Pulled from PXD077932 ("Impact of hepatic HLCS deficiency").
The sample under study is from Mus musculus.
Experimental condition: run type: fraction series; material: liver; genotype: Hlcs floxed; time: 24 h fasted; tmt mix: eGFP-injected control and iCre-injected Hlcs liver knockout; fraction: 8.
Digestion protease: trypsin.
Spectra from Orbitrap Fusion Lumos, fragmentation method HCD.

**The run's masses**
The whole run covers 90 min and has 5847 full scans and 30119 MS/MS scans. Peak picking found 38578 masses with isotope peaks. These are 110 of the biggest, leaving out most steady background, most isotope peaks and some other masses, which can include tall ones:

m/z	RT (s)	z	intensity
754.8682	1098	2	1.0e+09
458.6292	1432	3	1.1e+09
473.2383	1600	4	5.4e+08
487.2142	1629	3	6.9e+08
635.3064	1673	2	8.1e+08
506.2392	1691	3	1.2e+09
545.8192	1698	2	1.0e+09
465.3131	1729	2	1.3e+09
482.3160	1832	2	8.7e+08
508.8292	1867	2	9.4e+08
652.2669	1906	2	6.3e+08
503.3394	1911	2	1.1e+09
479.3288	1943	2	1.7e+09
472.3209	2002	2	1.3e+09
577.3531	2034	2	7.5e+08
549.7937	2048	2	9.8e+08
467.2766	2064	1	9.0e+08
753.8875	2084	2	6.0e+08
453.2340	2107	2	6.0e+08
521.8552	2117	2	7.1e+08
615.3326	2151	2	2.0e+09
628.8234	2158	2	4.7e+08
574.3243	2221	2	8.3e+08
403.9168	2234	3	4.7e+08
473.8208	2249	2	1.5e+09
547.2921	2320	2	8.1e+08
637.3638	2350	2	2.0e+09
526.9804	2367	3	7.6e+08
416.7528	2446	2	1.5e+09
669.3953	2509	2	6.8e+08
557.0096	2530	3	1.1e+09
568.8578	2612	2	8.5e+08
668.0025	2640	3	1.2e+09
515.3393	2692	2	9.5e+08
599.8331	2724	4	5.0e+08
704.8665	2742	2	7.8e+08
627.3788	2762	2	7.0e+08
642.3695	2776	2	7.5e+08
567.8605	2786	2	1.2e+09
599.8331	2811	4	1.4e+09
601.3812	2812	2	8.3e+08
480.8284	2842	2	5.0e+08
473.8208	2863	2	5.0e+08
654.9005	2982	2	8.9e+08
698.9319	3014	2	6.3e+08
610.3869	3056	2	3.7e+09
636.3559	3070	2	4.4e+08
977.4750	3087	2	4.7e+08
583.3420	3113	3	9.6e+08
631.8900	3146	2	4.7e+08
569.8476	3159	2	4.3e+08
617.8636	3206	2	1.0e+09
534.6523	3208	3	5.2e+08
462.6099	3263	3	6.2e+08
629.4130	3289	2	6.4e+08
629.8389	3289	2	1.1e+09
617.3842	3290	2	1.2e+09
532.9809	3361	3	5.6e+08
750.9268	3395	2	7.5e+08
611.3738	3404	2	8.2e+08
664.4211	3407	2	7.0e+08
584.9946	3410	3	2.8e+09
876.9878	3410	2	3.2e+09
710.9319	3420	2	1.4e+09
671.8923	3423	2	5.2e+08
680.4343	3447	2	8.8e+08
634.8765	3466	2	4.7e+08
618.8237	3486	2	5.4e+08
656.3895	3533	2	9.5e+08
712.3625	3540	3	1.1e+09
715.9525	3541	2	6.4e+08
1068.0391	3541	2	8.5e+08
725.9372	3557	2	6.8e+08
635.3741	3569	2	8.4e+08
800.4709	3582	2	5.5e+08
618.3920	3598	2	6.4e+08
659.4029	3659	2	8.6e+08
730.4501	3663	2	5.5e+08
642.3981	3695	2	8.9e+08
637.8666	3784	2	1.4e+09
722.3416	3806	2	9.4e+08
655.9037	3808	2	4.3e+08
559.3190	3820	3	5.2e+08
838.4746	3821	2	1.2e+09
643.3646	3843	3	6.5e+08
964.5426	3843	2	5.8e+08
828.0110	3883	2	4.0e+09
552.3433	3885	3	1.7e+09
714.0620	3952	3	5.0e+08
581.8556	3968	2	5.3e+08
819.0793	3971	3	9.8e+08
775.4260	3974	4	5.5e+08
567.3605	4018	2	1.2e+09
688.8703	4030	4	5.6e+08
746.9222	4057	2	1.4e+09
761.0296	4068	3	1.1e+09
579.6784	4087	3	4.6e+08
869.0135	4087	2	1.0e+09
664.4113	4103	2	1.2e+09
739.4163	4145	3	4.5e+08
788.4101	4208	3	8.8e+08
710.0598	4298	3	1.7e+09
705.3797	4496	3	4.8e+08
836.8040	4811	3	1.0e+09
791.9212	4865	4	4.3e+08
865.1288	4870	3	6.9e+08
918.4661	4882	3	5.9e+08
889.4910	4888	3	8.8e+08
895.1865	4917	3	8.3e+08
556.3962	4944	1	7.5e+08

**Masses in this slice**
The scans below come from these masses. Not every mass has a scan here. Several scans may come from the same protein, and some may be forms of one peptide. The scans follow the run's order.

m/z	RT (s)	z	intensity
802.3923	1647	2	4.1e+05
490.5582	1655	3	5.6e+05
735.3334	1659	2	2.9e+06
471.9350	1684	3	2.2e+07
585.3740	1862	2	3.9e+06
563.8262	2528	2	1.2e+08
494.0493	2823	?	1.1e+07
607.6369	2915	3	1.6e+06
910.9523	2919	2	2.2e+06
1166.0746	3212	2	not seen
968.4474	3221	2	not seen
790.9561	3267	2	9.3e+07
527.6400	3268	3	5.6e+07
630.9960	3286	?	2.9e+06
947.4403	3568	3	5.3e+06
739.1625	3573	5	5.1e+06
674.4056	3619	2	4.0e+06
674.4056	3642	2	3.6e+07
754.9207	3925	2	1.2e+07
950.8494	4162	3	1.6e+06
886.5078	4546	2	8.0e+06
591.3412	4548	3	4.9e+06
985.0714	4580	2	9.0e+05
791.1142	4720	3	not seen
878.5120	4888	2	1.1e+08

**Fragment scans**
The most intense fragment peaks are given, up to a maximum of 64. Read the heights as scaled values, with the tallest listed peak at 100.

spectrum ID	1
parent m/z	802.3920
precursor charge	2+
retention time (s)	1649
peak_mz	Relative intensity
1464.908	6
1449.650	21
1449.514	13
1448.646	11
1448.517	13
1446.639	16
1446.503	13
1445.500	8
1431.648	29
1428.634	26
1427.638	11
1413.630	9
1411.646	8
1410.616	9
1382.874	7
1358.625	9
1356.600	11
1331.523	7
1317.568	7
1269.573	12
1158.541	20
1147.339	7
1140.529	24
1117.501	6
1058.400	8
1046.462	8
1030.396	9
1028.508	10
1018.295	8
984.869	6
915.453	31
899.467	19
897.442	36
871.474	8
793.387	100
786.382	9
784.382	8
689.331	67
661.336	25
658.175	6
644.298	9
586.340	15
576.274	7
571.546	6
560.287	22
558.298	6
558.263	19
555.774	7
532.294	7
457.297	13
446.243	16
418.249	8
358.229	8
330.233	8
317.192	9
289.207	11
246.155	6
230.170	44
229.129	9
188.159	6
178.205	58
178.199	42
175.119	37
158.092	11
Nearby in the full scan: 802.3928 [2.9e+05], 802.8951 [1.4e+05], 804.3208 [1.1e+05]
Rank 1: no reliable match

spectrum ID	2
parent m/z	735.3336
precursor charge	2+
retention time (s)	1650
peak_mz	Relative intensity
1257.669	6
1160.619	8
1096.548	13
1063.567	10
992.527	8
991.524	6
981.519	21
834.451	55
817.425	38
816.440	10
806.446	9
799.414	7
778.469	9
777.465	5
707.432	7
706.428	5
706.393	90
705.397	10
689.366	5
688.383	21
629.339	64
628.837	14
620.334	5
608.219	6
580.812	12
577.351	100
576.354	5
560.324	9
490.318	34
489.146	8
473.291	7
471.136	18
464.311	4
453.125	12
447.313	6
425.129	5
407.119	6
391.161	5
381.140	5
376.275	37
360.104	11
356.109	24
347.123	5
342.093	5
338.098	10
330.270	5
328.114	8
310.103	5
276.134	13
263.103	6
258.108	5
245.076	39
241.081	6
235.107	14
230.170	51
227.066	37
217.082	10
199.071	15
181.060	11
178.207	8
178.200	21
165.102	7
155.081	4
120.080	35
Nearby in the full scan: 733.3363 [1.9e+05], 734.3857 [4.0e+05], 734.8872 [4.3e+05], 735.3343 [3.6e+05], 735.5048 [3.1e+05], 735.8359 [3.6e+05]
Rank 1: EDEDFQESNK(+229.16), 0.99
Source protein: Ceruloplasmin (Cp, Q61147)
Peak assignments: F immonium 120.080 | a2 217.082 | b2-H2O 227.066 | tag ion 230.170 | internal-DF-CO 235.107 | b2 245.076 | internal-QE 258.108 | internal-DF 263.103 | internal-FQ 276.134 | internal-DED-H2O 342.093 | b3-H2O 356.109 | internal-DED 360.104 | y1 376.275 | internal-DFQ 391.161 | b4-H2O 471.136 | y2-NH3 473.291 | b4 489.146 | y2 490.318 | y3-NH3 560.324 | y3 577.351 | y4-H2O 688.383 | y4-NH3 689.366 | y4 706.393 | y5-H2O 816.440 | y5-NH3 817.425 | y5 834.451 | y6 981.519 | y7 1096.548

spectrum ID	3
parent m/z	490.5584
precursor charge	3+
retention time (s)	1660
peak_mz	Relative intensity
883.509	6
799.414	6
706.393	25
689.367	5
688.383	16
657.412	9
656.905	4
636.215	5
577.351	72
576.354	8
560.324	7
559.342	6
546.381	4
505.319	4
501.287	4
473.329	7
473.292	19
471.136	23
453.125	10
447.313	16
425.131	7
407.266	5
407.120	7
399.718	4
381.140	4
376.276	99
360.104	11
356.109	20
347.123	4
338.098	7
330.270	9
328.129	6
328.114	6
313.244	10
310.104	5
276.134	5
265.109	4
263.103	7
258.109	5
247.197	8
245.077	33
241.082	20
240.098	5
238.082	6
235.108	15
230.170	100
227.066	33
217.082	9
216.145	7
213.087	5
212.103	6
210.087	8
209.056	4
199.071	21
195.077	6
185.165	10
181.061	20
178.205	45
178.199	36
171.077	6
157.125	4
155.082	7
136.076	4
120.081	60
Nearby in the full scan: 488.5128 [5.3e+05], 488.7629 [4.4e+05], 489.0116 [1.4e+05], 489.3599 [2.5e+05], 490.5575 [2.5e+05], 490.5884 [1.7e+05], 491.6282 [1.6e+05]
Same neutral mass as scan 2, at another charge and at about the same time. Recurring here: that scan's b2, y1, y3 and y4.
Rank 1: EDEDFQESNK(+229.16), 0.99
Source protein: Ceruloplasmin (Cp, Q61147)
Peak assignments: F immonium 120.081 | a2 217.082 | b2-H2O 227.066 | tag ion 230.170 | internal-DF-CO 235.108 | internal-QE-H2O 240.098 | b2 245.077 | internal-QE 258.109 | internal-DF 263.103 | internal-FQ 276.134 | b3-H2O 356.109 | internal-DED 360.104 | y1 376.276 | b4-H2O 471.136 | y2-NH3 473.292 | y3-H2O 559.342 | y3-NH3 560.324 | y3 577.351 | b5 636.215 | y4-H2O 688.383 | y4-NH3 689.367 | y4 706.393

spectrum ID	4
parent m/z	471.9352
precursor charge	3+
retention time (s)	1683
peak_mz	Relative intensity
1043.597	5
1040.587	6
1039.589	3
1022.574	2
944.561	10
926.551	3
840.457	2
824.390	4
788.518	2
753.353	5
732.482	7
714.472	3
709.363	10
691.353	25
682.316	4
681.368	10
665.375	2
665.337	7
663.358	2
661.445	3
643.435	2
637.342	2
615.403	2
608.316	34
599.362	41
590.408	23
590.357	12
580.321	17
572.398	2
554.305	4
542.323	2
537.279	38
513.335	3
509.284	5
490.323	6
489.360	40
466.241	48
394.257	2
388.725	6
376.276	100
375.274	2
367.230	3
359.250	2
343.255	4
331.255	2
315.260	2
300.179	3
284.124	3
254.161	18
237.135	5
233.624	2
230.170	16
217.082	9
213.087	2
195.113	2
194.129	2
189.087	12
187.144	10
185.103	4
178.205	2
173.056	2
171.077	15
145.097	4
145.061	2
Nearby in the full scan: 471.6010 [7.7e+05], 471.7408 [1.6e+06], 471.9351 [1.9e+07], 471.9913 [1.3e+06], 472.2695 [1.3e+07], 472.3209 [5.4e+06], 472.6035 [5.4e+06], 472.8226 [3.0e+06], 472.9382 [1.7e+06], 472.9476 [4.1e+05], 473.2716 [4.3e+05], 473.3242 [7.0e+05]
Rank 1: TDPRPDAATIK(+229.16), 0.99
Source protein: Tripeptidyl-peptidase 2 (Tpp2, Q64514)
Peak assignments: a2 189.087 | internal-DP 213.087 | b2 217.082 | tag ion 230.170 | internal-PR 254.161 | internal-PDA 284.124 | y1-NH3 359.250 | y1 376.276 | internal-DPRP 466.241 | y2 489.360 | internal-PRPDA 537.279 | y8-NH3++ 542.323 | y3-H2O 572.398 | y9-H2O++ 590.357 | y3 590.408 | y9++ 599.362 | internal-PRPDAA 608.316 | y4-H2O 643.435 | y4 661.445 | b6 682.316 | y5-H2O 714.472 | y5 732.482 | b7 753.353 | b8 824.390 | y7-H2O 926.551 | y7 944.561

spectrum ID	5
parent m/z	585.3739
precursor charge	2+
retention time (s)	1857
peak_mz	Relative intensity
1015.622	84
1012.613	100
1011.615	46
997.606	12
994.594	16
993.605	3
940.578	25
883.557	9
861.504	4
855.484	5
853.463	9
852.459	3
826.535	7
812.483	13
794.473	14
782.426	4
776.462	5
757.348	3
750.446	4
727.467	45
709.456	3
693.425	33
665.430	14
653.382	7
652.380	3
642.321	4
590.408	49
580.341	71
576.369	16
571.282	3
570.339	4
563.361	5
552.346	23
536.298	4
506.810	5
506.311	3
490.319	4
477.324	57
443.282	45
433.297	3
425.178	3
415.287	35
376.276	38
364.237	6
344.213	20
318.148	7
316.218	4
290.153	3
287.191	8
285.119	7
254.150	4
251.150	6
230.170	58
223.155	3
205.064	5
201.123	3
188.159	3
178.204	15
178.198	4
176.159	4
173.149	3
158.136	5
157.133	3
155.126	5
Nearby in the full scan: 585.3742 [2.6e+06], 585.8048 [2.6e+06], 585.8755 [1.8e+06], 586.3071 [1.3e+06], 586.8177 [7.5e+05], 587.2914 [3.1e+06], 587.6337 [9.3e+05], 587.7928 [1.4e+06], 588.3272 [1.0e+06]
Rank 1: (+229.16)-GGVHLTK(+229.16), 0.99
Source protein: Succinate--CoA ligase [GDP-forming] subunit beta, mitochondrial (Suclg2, Q9Z2I8)
Peak assignments: internal-HL-CO 223.155 | tag ion 230.170 | internal-HL 251.150 | b1 287.191 | a2 316.218 | b2 344.213 | y4++ 364.237 | y1 376.276 | a3 415.287 | b3 443.282 | y2 477.324 | a4 552.346 | precursor-H2O++ 576.369 | b4 580.341 | y3 590.408 | a5 665.430 | b5 693.425 | y4-H2O 709.456 | y4 727.467 | b6-H2O 776.462 | b6 794.473 | y5 826.535 | y6 883.557

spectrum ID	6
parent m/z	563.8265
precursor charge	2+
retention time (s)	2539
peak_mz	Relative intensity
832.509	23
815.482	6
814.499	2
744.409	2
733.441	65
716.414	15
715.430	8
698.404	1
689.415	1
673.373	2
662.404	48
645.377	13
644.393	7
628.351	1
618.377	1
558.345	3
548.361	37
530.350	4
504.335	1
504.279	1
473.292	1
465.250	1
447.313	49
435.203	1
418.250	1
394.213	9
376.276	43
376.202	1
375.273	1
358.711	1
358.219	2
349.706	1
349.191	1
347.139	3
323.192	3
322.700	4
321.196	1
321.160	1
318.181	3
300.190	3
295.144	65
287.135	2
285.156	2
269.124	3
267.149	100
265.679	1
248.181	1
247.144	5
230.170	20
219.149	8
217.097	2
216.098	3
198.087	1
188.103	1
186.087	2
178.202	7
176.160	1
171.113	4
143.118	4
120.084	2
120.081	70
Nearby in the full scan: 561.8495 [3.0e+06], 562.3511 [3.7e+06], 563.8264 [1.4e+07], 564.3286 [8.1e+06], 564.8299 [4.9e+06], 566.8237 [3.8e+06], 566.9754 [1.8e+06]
Rank 1: FFVANTAK(+229.16), 0.99
Source protein: Succinate--CoA ligase [GDP-forming] subunit beta, mitochondrial (Suclg2, Q9Z2I8)
Peak assignments: F immonium 120.081 | internal-VA-CO 143.118 | internal-VA 171.113 | internal-AN 186.087 | internal-NT-CO 188.103 | internal-NT-H2O 198.087 | internal-NT 216.098 | internal-FV-CO 219.149 | tag ion 230.170 | internal-FV 247.144 | a2 267.149 | internal-ANT-H2O 269.124 | internal-VAN 285.156 | internal-ANT 287.135 | b2 295.144 | internal-FVA 318.181 | y4-H2O++ 322.700 | y4-NH3++ 323.192 | y5-H2O++ 358.219 | y5-NH3++ 358.711 | b3-H2O 376.202 | y1 376.276 | b3 394.213 | y2 447.313 | b4 465.250 | y3-H2O 530.350 | y3 548.361 | y4-H2O 644.393 | y4-NH3 645.377 | y4 662.404 | y5-H2O 715.430 | y5-NH3 716.414 | y5 733.441 | y6-H2O 814.499 | y6-NH3 815.482 | y6 832.509

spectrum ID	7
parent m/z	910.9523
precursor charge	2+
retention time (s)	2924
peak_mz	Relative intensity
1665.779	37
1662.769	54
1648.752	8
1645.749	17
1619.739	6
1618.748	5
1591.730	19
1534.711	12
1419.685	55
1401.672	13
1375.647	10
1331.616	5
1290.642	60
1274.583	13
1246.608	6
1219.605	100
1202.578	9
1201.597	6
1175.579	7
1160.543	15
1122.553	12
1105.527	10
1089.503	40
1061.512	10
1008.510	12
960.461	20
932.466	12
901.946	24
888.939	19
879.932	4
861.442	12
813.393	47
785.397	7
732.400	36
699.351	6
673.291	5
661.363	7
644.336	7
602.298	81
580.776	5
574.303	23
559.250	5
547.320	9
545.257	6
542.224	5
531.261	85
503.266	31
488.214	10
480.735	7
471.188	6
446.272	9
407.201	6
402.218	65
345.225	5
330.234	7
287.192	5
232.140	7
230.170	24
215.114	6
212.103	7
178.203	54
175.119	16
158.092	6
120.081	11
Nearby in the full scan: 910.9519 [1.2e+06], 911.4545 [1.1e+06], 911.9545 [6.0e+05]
Rank 1: (+229.16)-GDEAPNFEANTTIGR, 0.99
Source protein: Peroxiredoxin-6 (Prdx6, O08709)
Peak assignments: F immonium 120.081 | y1-NH3 158.092 | y1 175.119 | internal-PN 212.103 | y2-NH3 215.114 | tag ion 230.170 | y2 232.140 | b1 287.192 | y3 345.225 | b2 402.218 | y4 446.272 | internal-PNFE 488.214 | a3 503.266 | b3 531.261 | y5 547.320 | internal-PNFEA 559.250 | a4 574.303 | b4 602.298 | y6-NH3 644.336 | y6 661.363 | internal-PNFEAN 673.291 | b5 699.351 | y7 732.400 | a6 785.397 | b6 813.393 | y8 861.442 | precursor-H2O++ 901.946 | a7 932.466 | b7 960.461 | y9 1008.510 | a8 1061.512 | b8 1089.503 | y10-NH3 1105.527 | y10 1122.553 | b9 1160.543 | y11-H2O 1201.597 | y11-NH3 1202.578 | y11 1219.605 | b10 1274.583 | y12 1290.642 | y13-H2O 1401.672 | y13 1419.685 | y14 1534.711

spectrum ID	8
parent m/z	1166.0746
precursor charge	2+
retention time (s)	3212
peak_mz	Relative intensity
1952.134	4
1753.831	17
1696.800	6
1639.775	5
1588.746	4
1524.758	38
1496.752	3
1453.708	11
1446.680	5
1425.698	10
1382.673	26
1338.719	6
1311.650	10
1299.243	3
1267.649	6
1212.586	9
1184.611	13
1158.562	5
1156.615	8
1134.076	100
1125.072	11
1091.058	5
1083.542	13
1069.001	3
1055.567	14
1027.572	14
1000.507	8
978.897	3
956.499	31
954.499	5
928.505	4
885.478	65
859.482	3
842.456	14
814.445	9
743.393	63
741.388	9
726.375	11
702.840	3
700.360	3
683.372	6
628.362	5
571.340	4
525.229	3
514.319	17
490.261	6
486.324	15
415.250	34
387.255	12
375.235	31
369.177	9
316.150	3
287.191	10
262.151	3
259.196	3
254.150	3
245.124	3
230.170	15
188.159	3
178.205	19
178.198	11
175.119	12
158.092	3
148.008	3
Rank 1: (+229.16)-GQVGGDVNVEM(+15.99)DAAPGVDLSR, 0.99
Source protein: Keratin, type I cytoskeletal 14 (Krt14, Q61781) (or a close relative), a common contaminant
Peak assignments: y1-NH3 158.092 | y1 175.119 | tag ion 230.170 | y2-NH3 245.124 | internal-PGV 254.150 | a1 259.196 | y2 262.151 | b1 287.191 | internal-DLS 316.150 | internal-PGVD 369.177 | y3 375.235 | a2 387.255 | b2 415.250 | a3 486.324 | y4 490.261 | b3 514.319 | b4 571.340 | b5 628.362 | b6 743.393 | y8 814.445 | b7 842.456 | y9 885.478 | a8 928.505 | b8 956.499 | y10 1000.507 | a9 1027.572 | b9 1055.567 | y11-CH4SO 1083.542 | precursor-CH4SO++ 1134.076 | a10 1156.615 | b10 1184.611 | y12-CH4SO 1212.586 | b11-CH4SO 1267.649 | y13-CH4SO 1311.650 | b12-CH4SO 1382.673 | y14-CH4SO 1425.698 | b12 1446.680 | b13-CH4SO 1453.708 | y15-CH4SO 1524.758 | b14 1588.746 | y18-CH4SO 1753.831

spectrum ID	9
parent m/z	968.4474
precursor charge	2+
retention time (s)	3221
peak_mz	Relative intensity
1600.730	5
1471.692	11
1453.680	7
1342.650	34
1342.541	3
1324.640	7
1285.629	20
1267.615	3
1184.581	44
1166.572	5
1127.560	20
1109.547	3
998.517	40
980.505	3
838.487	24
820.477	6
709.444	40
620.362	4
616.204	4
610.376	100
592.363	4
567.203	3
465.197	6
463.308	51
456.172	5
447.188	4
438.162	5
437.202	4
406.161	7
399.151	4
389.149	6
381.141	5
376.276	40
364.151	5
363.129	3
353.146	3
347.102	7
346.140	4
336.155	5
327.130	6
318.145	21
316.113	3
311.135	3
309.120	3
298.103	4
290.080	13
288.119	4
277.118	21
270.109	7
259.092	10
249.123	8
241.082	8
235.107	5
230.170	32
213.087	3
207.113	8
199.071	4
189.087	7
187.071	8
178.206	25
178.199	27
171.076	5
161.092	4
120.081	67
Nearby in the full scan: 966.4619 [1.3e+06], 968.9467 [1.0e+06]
Rank 1: TSFEEGTGEC(+57.02)EVFSK(+229.16), 0.99
Source protein: Heat shock 70 kDa protein 4L (Hspa4l, P48722)
Peak assignments: F immonium 120.081 | a2 161.092 | b2-H2O 171.076 | internal-EG 187.071 | b2 189.087 | internal-SF-CO 207.113 | tag ion 230.170 | internal-SF 235.107 | internal-EE-H2O 241.082 | internal-FE-CO 249.123 | internal-EE 259.092 | internal-EGT-H2O 270.109 | internal-FE 277.118 | internal-EGT 288.119 | internal-EC(+57.02) 290.080 | internal-EEG-H2O 298.103 | internal-EEG 316.113 | b3-H2O 318.145 | b3 336.155 | internal-SFE-H2O 346.140 | internal-GEC(+57.02) 347.102 | internal-SFE 364.151 | y1 376.276 | internal-C(+57.02)EV 389.149 | internal-FEE 406.161 | a4 437.202 | b4-H2O 447.188 | y2 463.308 | b4 465.197 | y3-H2O 592.363 | y3 610.376 | y4 709.444 | y5-H2O 820.477 | y5 838.487 | y6-H2O 980.505 | y6 998.517 | y7-H2O 1109.547 | y7 1127.560 | y8-H2O 1166.572 | y8 1184.581 | y9-H2O 1267.615 | y9 1285.629 | y10-H2O 1324.640 | y10 1342.650 | y11-H2O 1453.680 | y11 1471.692 | y12 1600.730

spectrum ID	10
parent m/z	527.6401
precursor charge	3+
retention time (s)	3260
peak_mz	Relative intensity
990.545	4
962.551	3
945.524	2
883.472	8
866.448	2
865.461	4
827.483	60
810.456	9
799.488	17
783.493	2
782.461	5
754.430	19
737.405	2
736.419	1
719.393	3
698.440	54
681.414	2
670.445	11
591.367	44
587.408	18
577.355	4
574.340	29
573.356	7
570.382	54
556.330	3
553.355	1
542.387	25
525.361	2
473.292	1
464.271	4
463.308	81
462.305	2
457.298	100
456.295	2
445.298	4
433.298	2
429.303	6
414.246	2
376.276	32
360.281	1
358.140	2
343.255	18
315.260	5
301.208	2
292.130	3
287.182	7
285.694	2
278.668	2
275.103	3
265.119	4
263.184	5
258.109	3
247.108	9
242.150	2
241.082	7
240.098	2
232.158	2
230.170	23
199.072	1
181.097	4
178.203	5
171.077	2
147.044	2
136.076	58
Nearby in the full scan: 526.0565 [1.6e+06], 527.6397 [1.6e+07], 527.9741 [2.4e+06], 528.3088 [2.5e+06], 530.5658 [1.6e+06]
Rank 1: (+229.16)-LNLQEYQSK(+229.16), 0.99
Source protein: Succinate--CoA ligase [GDP-forming] subunit beta, mitochondrial (Suclg2, Q9Z2I8)
Peak assignments: Y immonium 136.076 | tag ion 230.170 | y2++ 232.158 | internal-QE-H2O 240.098 | internal-LQ 242.150 | internal-QE 258.109 | y3-H2O++ 287.182 | internal-YQ 292.130 | a1 315.260 | b1 343.255 | y1 376.276 | a2 429.303 | y2-H2O 445.298 | b2 457.298 | y2 463.308 | a3 542.387 | b3-NH3 553.355 | b3 570.382 | y3-H2O 573.356 | y3-NH3 574.340 | y3 591.367 | a4 670.445 | b4-NH3 681.414 | b4 698.440 | y4-H2O 736.419 | y4-NH3 737.405 | y4 754.430 | a5 799.488 | b5-NH3 810.456 | b5 827.483 | y5-H2O 865.461 | y5-NH3 866.448 | y5 883.472 | a6 962.551 | b6 990.545

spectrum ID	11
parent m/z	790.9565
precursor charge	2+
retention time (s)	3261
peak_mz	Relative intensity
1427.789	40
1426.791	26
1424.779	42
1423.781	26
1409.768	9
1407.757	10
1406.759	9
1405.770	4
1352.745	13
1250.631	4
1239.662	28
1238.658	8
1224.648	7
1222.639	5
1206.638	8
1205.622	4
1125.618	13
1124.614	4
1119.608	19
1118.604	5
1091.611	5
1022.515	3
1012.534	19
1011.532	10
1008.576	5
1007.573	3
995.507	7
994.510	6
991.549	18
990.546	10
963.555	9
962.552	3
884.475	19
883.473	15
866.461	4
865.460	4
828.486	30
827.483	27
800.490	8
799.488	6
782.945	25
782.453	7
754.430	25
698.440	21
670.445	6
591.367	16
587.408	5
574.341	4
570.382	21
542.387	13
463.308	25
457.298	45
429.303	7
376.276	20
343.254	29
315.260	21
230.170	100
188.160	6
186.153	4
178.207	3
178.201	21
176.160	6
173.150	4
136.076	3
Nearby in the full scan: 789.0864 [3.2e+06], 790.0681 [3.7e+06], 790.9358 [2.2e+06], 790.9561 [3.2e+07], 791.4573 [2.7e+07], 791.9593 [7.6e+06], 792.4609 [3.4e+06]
The same neutral mass as scan 10, at another charge and at about the same time. Shared peaks include that scan's b4, b5, b6, y1, y2, y3, y4 and y5.
Rank 1: (+229.16)-LNLQEYQSK(+229.16), 0.99
Source protein: Succinate--CoA ligase [GDP-forming] subunit beta, mitochondrial (Suclg2, Q9Z2I8)
Peak assignments: Y immonium 136.076 | tag ion 230.170 | a1 315.260 | b1 343.254 | y1 376.276 | a2 429.303 | b2 457.298 | y2 463.308 | a3 542.387 | b3 570.382 | y3-NH3 574.341 | y3 591.367 | a4 670.445 | b4 698.440 | y4 754.430 | a5 799.488 | b5 827.483 | y5-H2O 865.460 | y5-H2O M+1 866.461 | y5 883.473 | a6 962.552 | b6 990.546 | y6-NH3 994.510 | y6-NH3 M+1 995.507 | y6 1011.532 | b7 1118.604 | y7 1124.614 | y8 1238.658

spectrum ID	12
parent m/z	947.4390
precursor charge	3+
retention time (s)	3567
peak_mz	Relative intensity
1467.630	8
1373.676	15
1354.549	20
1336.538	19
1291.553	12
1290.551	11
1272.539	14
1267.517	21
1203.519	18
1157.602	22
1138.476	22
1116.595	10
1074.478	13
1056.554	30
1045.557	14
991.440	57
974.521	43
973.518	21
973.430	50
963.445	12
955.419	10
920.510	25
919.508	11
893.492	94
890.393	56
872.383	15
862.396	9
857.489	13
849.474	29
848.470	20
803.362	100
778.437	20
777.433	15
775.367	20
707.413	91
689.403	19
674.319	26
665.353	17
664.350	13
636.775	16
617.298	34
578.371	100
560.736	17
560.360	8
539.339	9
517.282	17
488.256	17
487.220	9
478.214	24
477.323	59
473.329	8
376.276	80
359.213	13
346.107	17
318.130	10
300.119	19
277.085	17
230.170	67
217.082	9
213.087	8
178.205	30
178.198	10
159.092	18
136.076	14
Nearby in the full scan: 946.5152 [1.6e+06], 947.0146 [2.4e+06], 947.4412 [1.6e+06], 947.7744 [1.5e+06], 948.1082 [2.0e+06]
Rank 1: (+229.16)-EEEGESTM(+15.99)ESLSETYWETTK(+229.16), 0.99
Source protein: Tripeptidyl-peptidase 2 (Tpp2, Q64514)
Peak assignments: Y immonium 136.076 | W immonium 159.092 | internal-ES 217.082 | tag ion 230.170 | internal-M(+15.99)E 277.085 | internal-EST-H2O 300.119 | internal-EST 318.130 | b1 359.213 | y1 376.276 | y2 477.323 | b2 488.256 | y3-H2O 560.360 | y3 578.371 | b3 617.298 | b4 674.319 | y4-H2O 689.403 | y4 707.413 | a5 775.367 | b5 803.362 | a6 862.396 | b6-H2O 872.383 | b6 890.393 | y5 893.492 | a7 963.445 | b7-H2O 973.430 | b7 991.440 | y6 1056.554 | b8-CH4SO 1074.478 | b8 1138.476 | y7 1157.602 | b9-CH4SO 1203.519 | b9 1267.517 | b10-CH4SO 1290.551 | b10-CH4SO M+1 1291.553 | b10-H2O 1336.538 | b10 1354.549 | y9 1373.676 | b11 1467.630
Probably co-isolated: (+229.16)-GTEFLAAPSSYYK(+229.16), charge 2, m/z 946.51; its peaks: b3 517.282 | y2 539.339 | b4 664.350 | b5 777.433 | b6 848.470 | b7 919.508 | y6 973.518

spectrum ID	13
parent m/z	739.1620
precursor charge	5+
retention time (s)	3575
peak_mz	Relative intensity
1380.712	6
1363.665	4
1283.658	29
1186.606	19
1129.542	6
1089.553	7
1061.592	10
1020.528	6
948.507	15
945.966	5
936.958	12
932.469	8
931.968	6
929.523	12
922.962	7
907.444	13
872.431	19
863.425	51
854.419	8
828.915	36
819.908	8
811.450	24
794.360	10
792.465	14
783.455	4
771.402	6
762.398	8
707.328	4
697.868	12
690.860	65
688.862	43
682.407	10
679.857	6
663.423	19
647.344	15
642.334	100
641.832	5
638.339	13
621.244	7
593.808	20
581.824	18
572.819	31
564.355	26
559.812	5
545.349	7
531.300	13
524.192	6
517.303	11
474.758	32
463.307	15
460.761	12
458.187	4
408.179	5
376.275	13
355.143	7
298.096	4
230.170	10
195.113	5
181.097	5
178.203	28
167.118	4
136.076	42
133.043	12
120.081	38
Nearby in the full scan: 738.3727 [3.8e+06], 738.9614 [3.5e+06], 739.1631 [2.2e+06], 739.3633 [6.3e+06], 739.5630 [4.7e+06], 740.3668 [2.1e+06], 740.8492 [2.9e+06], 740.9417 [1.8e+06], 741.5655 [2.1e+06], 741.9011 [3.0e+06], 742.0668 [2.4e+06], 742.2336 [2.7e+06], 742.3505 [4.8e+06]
Rank 1: (+229.16)-TLTHEHLTMTFDSFYC(+57.02)PPPPC(+57.02)HEVTSK(+229.16) at M+1, 0.99
Source protein: N-acetyltaurine hydrolase (Pter, Q60866)
Peak assignments: F immonium 120.081 | C(cam) immonium 133.043 | Y immonium 136.076 | internal-PP-CO 167.118 | internal-PP 195.113 | tag ion 230.170 | internal-C(+57.02)H 298.096 | internal-C(+57.02)PP 355.143 | y1 376.275 | y2 463.307 | b6++ 474.758 | internal-PC(+57.02)HE 524.192 | b7++ 531.300 | b3 545.349 | y3 564.355 | b8-H2O++ 572.819 | b8++ 581.824 | y8++ 593.808 | internal-PPC(+57.02)HE 621.244 | b9-H2O++ 638.339 | y9++ 642.334 | b9++ 647.344 | y4 663.423 | b4 682.407 | b10-H2O++ 688.862 | y10++ 690.860 | b10++ 697.868 | b11-H2O++ 762.398 | b11++ 771.402 | a5 783.455 | y5 792.465 | b5 811.450 | b12-H2O++ 819.908 | b12++ 828.915 | b13-H2O++ 863.425 | b13++ 872.431 | y6 929.523 | b14-H2O++ 936.958 | b14++ 945.966 | b6 948.507 | b7 1061.592 | y7 1089.553 | y8 1186.606 | y9 1283.658 | y10 1380.712

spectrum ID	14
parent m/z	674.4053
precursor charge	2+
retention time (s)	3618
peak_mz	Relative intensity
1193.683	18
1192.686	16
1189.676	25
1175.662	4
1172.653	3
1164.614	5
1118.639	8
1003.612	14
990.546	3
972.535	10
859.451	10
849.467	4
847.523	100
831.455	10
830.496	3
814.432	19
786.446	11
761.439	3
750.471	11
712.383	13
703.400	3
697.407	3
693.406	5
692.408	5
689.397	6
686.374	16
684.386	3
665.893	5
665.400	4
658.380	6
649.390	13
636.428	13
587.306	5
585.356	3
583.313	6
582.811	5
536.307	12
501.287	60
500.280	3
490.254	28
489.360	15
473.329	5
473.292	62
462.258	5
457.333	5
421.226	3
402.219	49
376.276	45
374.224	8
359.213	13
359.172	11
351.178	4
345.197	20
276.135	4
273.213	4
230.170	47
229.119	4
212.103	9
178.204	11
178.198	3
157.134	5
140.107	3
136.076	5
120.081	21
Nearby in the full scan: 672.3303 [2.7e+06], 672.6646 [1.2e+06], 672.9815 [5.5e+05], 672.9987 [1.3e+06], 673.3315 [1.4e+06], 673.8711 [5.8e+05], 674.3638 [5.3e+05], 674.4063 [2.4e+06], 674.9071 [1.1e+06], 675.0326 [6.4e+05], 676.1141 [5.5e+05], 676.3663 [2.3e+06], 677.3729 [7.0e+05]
Rank 1: (+229.16)-N(+0.98)GVPNFLK(+229.16), 0.99
Source protein: Phosphatidylcholine transfer protein (Pctp, P53808)
Peak assignments: F immonium 120.081 | internal-PN 212.103 | tag ion 230.170 | b1 345.197 | internal-PNF 359.172 | a2 374.224 | y1 376.276 | b2 402.219 | a3 473.292 | y2 489.360 | b3 501.287 | y3 636.428 | precursor-H2O++ 665.400 | precursor-NH3++ 665.893 | a5 684.386 | b5 712.383 | y4 750.471 | y5-NH3 830.496 | a6 831.455 | y5 847.523 | b6 859.451 | b7 972.535 | y7 1003.612

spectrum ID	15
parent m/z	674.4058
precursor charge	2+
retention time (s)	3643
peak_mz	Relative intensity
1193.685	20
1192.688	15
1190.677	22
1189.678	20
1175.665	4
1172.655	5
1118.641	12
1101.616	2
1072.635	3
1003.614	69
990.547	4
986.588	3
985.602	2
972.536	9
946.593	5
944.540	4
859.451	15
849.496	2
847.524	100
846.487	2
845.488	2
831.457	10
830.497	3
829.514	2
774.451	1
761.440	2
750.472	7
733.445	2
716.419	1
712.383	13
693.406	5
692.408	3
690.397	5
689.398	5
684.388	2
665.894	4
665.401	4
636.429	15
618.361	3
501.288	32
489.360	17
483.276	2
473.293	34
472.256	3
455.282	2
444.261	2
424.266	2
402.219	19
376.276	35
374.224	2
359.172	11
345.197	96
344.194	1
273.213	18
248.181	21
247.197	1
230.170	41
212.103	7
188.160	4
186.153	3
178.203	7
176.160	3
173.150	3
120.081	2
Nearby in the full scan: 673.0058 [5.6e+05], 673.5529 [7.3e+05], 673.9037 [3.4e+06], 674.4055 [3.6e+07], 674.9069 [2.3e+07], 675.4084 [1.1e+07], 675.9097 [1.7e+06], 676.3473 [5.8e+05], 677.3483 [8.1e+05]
The same precursor as scan 14 and at about the same time. Shared peaks include scan 14's b6, b7, y1, y2, y3, y4, y5 and y7.
Rank 1: (+229.16)-N(+0.98)GVPNFLK(+229.16), 0.99
Source protein: Phosphatidylcholine transfer protein (Pctp, P53808)
Peak assignments: F immonium 120.081 | internal-PN 212.103 | tag ion 230.170 | b1 345.197 | internal-PNF 359.172 | a2 374.224 | y1 376.276 | b2 402.219 | y5++ 424.266 | internal-PNFL 472.256 | a3 473.293 | b3-H2O 483.276 | y2 489.360 | b3 501.288 | y3 636.429 | precursor-H2O++ 665.401 | precursor-NH3++ 665.894 | a5 684.388 | b5 712.383 | y4-NH3 733.445 | y4 750.472 | y5-NH3 830.497 | a6 831.457 | y5 847.524 | b6 859.451 | a7 944.540 | y6 946.593 | b7 972.536 | y7-NH3 986.588 | y7 1003.614

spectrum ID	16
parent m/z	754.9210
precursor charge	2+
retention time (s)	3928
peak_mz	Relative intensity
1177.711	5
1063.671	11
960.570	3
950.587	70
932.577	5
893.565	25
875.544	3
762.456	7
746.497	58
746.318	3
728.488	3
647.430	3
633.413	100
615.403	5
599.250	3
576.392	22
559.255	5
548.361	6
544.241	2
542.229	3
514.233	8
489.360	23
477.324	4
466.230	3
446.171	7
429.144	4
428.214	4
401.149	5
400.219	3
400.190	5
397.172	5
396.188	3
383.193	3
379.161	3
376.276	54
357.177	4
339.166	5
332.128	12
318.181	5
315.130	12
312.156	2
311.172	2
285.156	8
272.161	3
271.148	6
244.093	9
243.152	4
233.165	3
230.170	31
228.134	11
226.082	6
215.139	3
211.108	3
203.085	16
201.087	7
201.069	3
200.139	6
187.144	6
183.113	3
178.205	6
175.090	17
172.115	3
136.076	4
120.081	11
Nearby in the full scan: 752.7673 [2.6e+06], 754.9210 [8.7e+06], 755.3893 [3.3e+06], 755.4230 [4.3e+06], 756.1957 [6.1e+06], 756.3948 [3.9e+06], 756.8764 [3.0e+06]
Rank 1: MAENLGFLGSLK(+229.16), 0.99
Source protein: Succinate--CoA ligase [GDP-forming] subunit beta, mitochondrial (Suclg2, Q9Z2I8)
Peak assignments: F immonium 120.081 | a2 175.090 | internal-NL-CO 200.139 | internal-AE 201.087 | b2 203.085 | internal-EN-H2O 226.082 | internal-NL 228.134 | tag ion 230.170 | internal-EN 244.093 | internal-NLG 285.156 | internal-AEN 315.130 | internal-LGF 318.181 | b3 332.128 | internal-ENL-H2O 339.166 | internal-ENL 357.177 | y1 376.276 | internal-AENL 428.214 | b4-NH3 429.144 | b4 446.171 | y2 489.360 | b5-NH3 542.229 | b5 559.255 | y3 576.392 | b6-NH3 599.250 | y4-H2O 615.403 | y4 633.413 | y5-H2O 728.488 | b7-NH3 746.318 | y5 746.497 | y6 893.565 | y7-H2O 932.577 | y7 950.587 | y8 1063.671 | y9 1177.711

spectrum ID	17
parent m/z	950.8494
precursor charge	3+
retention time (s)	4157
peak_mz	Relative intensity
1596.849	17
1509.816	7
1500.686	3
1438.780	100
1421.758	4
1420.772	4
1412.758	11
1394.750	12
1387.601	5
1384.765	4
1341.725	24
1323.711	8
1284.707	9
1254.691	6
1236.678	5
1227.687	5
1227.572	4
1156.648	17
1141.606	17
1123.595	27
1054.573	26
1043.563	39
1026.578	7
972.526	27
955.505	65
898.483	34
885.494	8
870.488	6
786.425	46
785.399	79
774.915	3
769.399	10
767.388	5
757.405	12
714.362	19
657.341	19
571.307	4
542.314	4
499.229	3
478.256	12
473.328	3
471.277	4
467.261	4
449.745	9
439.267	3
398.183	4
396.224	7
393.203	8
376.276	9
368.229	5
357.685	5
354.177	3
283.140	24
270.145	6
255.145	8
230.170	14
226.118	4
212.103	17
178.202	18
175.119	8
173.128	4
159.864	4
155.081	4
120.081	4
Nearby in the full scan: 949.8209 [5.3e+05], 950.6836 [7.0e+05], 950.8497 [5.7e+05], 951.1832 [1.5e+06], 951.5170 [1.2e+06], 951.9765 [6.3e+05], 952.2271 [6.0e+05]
Rank 1: (+229.16)-GPSADGALGVSISAPGGAIASVPNWTLR, 0.99
Source protein: Tripeptidyl-peptidase 2 (Tpp2, Q64514)
Peak assignments: internal-PG 155.081 | y1 175.119 | internal-PN 212.103 | internal-APG 226.118 | tag ion 230.170 | internal-APGG 283.140 | internal-PGGAI 396.224 | internal-PNW 398.183 | internal-PGGAIA 467.261 | b3 471.277 | y8-NH3++ 478.256 | internal-PNWT 499.229 | b4 542.314 | b5 657.341 | b6 714.362 | a7 757.405 | b7-H2O 767.388 | y6-NH3 769.399 | b7 785.399 | y6 786.425 | a8 870.488 | y7 885.494 | b8 898.483 | b9 955.505 | y8 972.526 | a10 1026.578 | y9 1043.563 | b10 1054.573 | b11-H2O 1123.595 | b11 1141.606 | y10 1156.648 | y11 1227.687 | b12-H2O 1236.678 | b12 1254.691 | y12 1284.707 | b13-H2O 1323.711 | b13 1341.725 | a14 1384.765 | b14-H2O 1394.750 | b14 1412.758 | y14-H2O 1420.772 | y14-NH3 1421.758 | y14 1438.780 | b15 1509.816 | y16 1596.849

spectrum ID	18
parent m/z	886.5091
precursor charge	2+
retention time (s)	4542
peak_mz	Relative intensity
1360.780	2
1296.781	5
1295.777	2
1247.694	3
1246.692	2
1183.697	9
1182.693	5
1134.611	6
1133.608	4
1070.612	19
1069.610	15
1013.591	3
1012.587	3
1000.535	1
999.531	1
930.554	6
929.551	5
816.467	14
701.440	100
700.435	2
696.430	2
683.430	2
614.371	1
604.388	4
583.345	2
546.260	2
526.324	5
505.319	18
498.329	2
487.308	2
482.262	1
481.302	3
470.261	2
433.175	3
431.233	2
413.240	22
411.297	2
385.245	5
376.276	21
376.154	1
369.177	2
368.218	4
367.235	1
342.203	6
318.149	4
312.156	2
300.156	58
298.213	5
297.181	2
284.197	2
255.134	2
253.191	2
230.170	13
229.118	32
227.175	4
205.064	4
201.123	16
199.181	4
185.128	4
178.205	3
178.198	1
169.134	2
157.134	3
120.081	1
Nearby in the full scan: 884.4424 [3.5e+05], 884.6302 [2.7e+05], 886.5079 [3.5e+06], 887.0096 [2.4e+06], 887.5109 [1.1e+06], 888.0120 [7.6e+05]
Rank 1: DLAILLGM(+15.99)LDPVEK(+229.16), 0.99
Source protein: Peroxiredoxin-6 (Prdx6, O08709)
Peak assignments: internal-LA-CO 157.134 | internal-LA 185.128 | internal-IL-CO 199.181 | a2 201.123 | internal-GM(+15.99) 205.064 | internal-IL 227.175 | b2 229.118 | tag ion 230.170 | internal-LLG 284.197 | internal-LAI 298.213 | b3 300.156 | internal-DPV 312.156 | internal-LGM(+15.99) 318.149 | internal-M(+15.99)LD 376.154 | y1 376.276 | a4 385.245 | internal-LAIL 411.297 | b4 413.240 | internal-LLGM(+15.99) 431.233 | internal-GM(+15.99)LD 433.175 | y2-H2O 487.308 | a5 498.329 | y2 505.319 | b5 526.324 | y3 604.388 | y4-H2O 683.430 | b7 696.430 | y4 701.440 | y5 816.467 | y6 929.551 | y6 M+1 930.554 | y7-CH4SO 1012.587 | y7-CH4SO M+1 1013.591 | y8-CH4SO 1069.610 | y8-CH4SO M+1 1070.612 | y8 1133.608 | y9-CH4SO 1182.693 | y9 1246.692 | y10-CH4SO 1295.777

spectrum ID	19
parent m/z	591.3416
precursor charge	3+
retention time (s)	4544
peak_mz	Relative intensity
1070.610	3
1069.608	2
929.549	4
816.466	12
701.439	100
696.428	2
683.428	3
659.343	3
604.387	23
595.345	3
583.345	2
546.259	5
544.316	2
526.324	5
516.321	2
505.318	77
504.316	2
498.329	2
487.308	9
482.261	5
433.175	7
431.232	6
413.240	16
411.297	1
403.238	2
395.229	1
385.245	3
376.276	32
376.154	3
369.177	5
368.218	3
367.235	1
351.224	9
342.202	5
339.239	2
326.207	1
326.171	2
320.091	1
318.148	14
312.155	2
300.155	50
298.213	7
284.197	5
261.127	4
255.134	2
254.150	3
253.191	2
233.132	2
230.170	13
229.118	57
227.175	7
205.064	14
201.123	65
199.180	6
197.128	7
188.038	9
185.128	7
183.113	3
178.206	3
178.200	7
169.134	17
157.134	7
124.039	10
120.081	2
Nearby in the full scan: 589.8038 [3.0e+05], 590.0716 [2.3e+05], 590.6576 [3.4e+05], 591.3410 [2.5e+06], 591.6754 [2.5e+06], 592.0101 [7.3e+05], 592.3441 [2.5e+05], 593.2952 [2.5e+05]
The same neutral mass as scan 18, in a different charge state and at about the same time. Shared peaks include that scan's b5, b7, y1, y2, y3, y4, y5 and y6.
Rank 1: DLAILLGM(+15.99)LDPVEK(+229.16), 0.98
Source protein: Peroxiredoxin-6 (Prdx6, O08709)
Peak assignments: internal-LA-CO 157.134 | internal-PV-CO 169.134 | internal-LA 185.128 | internal-PV 197.128 | internal-IL-CO 199.180 | a2 201.123 | internal-GM(+15.99) 205.064 | internal-IL 227.175 | b2 229.118 | tag ion 230.170 | internal-M(+15.99)L-CO 233.132 | internal-M(+15.99)L 261.127 | internal-LLG 284.197 | internal-LAI 298.213 | b3 300.155 | internal-DPV 312.155 | internal-LGM(+15.99) 318.148 | internal-LDP 326.171 | y4++ 351.224 | internal-M(+15.99)LD 376.154 | y1 376.276 | a4 385.245 | b4-H2O 395.229 | internal-LAIL 411.297 | b4 413.240 | internal-LLGM(+15.99) 431.232 | internal-GM(+15.99)LD 433.175 | y2-H2O 487.308 | a5 498.329 | y2 505.318 | b5 526.324 | y3 604.387 | y4-H2O 683.428 | b7 696.428 | y4 701.439 | y5 816.466 | y6 929.549 | y8-CH4SO 1069.608

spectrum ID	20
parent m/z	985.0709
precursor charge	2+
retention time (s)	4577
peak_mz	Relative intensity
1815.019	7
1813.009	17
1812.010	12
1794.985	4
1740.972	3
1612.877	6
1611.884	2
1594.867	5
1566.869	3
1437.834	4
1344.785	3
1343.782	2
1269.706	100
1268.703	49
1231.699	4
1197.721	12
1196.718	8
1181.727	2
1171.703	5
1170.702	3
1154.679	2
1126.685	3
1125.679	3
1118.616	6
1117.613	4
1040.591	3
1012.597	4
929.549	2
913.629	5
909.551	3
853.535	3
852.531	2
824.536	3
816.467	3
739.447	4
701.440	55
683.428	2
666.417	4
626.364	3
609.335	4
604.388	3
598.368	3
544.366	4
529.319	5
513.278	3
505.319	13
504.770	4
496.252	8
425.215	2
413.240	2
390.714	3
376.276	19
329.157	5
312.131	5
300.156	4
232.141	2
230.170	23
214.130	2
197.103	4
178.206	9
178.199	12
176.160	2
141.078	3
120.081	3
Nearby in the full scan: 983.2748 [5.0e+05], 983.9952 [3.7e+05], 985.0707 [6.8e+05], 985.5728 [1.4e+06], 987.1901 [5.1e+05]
Relative to scan 18, the neutral mass is about 197.12 Da heavier. Recurring here: that scan's y1, y2, y3, y4, y5 and y6.
Rank 1: GRDLAILLGMLDPVEK(+229.16), 0.99
Source protein: Peroxiredoxin-6 (Prdx6, O08709)
Peak assignments: b2-NH3 197.103 | b2 214.130 | tag ion 230.170 | internal-DLA 300.156 | b3-NH3 312.131 | b3 329.157 | y1 376.276 | internal-DLAI 413.240 | b4-NH3 425.215 | b5-NH3 496.252 | y2 505.319 | b5 513.278 | a6 598.368 | y3 604.388 | b6-NH3 609.335 | b6 626.364 | y4-H2O 683.428 | y4 701.440 | b7 739.447 | y5 816.467 | a8 824.536 | b8 852.531 | b8 M+1 853.535 | b9 909.551 | y6 929.549 | a10 1012.597 | b10 1040.591 | y8 1117.613 | y8 M+1 1118.616 | b12 1268.703 | y10 1343.782 | y10 M+1 1344.785

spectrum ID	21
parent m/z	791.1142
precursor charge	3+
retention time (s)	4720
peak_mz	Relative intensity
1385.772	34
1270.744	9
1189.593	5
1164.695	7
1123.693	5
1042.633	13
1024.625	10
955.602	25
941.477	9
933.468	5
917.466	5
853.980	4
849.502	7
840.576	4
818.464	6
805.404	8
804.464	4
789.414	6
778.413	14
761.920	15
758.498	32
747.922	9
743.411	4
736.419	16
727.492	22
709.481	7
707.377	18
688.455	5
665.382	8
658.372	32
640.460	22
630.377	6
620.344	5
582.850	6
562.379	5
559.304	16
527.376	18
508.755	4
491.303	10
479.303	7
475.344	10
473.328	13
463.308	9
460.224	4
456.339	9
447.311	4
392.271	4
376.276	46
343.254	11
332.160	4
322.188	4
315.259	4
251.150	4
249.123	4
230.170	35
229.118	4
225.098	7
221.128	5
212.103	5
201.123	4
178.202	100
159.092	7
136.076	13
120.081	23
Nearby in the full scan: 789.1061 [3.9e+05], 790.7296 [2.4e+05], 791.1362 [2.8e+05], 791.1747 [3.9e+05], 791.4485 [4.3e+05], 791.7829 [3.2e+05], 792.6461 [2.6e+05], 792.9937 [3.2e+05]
Rank 1: (+229.16)-LIALSIDSVEDHLAW(+15.99)SK(+229.16), 0.75
Source protein: Peroxiredoxin-6 (Prdx6, O08709), if the peptide is right
Peak assignments: W immonium 159.092 | tag ion 230.170 | a1 315.259 | internal-HLA 322.188 | b1 343.254 | y1 376.276 | b2 456.339 | y2 463.308 | b3 527.376 | b4 640.460 | y3 665.382 | b5-H2O 709.481 | b5 727.492 | y4 736.419 | b12++ 761.920 | b13++ 818.464 | b6 840.576 | y5 849.502 | b14++ 853.980 | b7 955.602 | b8-H2O 1024.625 | b8 1042.633 | b9-H2O 1123.693 | b10 1270.744 | b11 1385.772

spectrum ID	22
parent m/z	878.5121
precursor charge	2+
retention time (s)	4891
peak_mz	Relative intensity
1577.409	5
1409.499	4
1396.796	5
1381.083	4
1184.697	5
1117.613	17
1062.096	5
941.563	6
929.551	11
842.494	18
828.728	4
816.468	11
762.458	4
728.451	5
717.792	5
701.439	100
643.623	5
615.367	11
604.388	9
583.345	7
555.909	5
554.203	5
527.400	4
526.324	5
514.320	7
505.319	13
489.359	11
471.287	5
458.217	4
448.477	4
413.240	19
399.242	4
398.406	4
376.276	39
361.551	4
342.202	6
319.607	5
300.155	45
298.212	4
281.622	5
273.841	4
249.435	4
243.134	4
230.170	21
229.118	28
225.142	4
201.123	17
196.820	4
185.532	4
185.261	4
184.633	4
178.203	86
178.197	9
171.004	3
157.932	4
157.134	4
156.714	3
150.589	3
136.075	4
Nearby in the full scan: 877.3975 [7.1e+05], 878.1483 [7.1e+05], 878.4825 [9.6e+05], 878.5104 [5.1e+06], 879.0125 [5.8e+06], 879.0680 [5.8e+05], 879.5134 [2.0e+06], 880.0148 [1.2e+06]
Against scan 19, the neutral mass is about 15.99 Da lighter. The peaks in common include that scan's b4, b5, y1, y2, y3, y4, y5 and y6.
Rank 1: DLAILLGMLDPVEK(+229.16), 0.99
Source protein: Peroxiredoxin-6 (Prdx6, O08709)
Peak assignments: a2 201.123 | b2 229.118 | tag ion 230.170 | internal-LAI 298.212 | b3 300.155 | y1 376.276 | b4 413.240 | y2 505.319 | b5 526.324 | y3 604.388 | y4 701.439 | y5 816.468 | y6 929.551 | y8 1117.613

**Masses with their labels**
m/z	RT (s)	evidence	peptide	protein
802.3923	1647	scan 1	unlabelled	-
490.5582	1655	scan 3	EDEDFQESNK(+229.16)	Cp
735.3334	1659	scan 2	EDEDFQESNK(+229.16)	Cp
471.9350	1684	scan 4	TDPRPDAATIK(+229.16)	Tpp2
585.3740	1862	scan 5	(+229.16)-GGVHLTK(+229.16)	Suclg2
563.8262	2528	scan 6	FFVANTAK(+229.16)	Suclg2
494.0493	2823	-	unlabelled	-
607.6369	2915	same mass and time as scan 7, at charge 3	(+229.16)-GDEAPNFEANTTIGR	Prdx6
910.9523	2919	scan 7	(+229.16)-GDEAPNFEANTTIGR	Prdx6
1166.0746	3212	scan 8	(+229.16)-GQVGGDVNVEM(+15.99)DAAPGVDLSR	Krt14 (or a close relative), a contaminant
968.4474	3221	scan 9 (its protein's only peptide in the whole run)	TSFEEGTGEC(+57.02)EVFSK(+229.16)	Hspa4l (rests on one peptide)
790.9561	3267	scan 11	(+229.16)-LNLQEYQSK(+229.16)	Suclg2
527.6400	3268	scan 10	(+229.16)-LNLQEYQSK(+229.16)	Suclg2
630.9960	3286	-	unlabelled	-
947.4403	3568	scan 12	(+229.16)-EEEGESTM(+15.99)ESLSETYWETTK(+229.16)	Tpp2
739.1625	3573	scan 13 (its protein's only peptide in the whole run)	(+229.16)-TLTHEHLTMTFDSFYC(+57.02)PPPPC(+57.02)HEVTSK(+229.16) at M+1	Pter (rests on one peptide)
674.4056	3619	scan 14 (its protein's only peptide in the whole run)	(+229.16)-N(+0.98)GVPNFLK(+229.16)	Pctp (rests on one peptide)
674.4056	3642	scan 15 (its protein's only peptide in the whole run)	(+229.16)-N(+0.98)GVPNFLK(+229.16)	Pctp (rests on one peptide)
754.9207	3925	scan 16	MAENLGFLGSLK(+229.16)	Suclg2
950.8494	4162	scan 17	(+229.16)-GPSADGALGVSISAPGGAIASVPNWTLR	Tpp2
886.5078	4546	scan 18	DLAILLGM(+15.99)LDPVEK(+229.16)	Prdx6
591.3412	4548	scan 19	DLAILLGM(+15.99)LDPVEK(+229.16)	Prdx6
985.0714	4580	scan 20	GRDLAILLGMLDPVEK(+229.16)	Prdx6
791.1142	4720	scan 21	(+229.16)-LIALSIDSVEDHLAW(+15.99)SK(+229.16) (uncertain)	Prdx6, if the peptide is right
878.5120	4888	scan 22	DLAILLGMLDPVEK(+229.16)	Prdx6

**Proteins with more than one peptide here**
- Scans 4, 12 and 17: 3 peptides of Tripeptidyl-peptidase 2 (Tpp2, Q64514). These scans cover residues 413-440, 1113-1123 and 1166-1185 of its 1262 residues.
- Scans 5, 6, 10, 11 and 16: 4 peptides of Succinate--CoA ligase [GDP-forming] subunit beta, mitochondrial (Suclg2, Q9Z2I8). These scans cover residues 39-47, 60-67, 103-109 and 208-219 of its 433 residues.
- Scans 7, 18, 19, 20 and 22: 3 peptides of Peroxiredoxin-6 (Prdx6, O08709). These scans cover residues 8-22 and 107-122 of its 224 residues. Scan 21 may belong here too.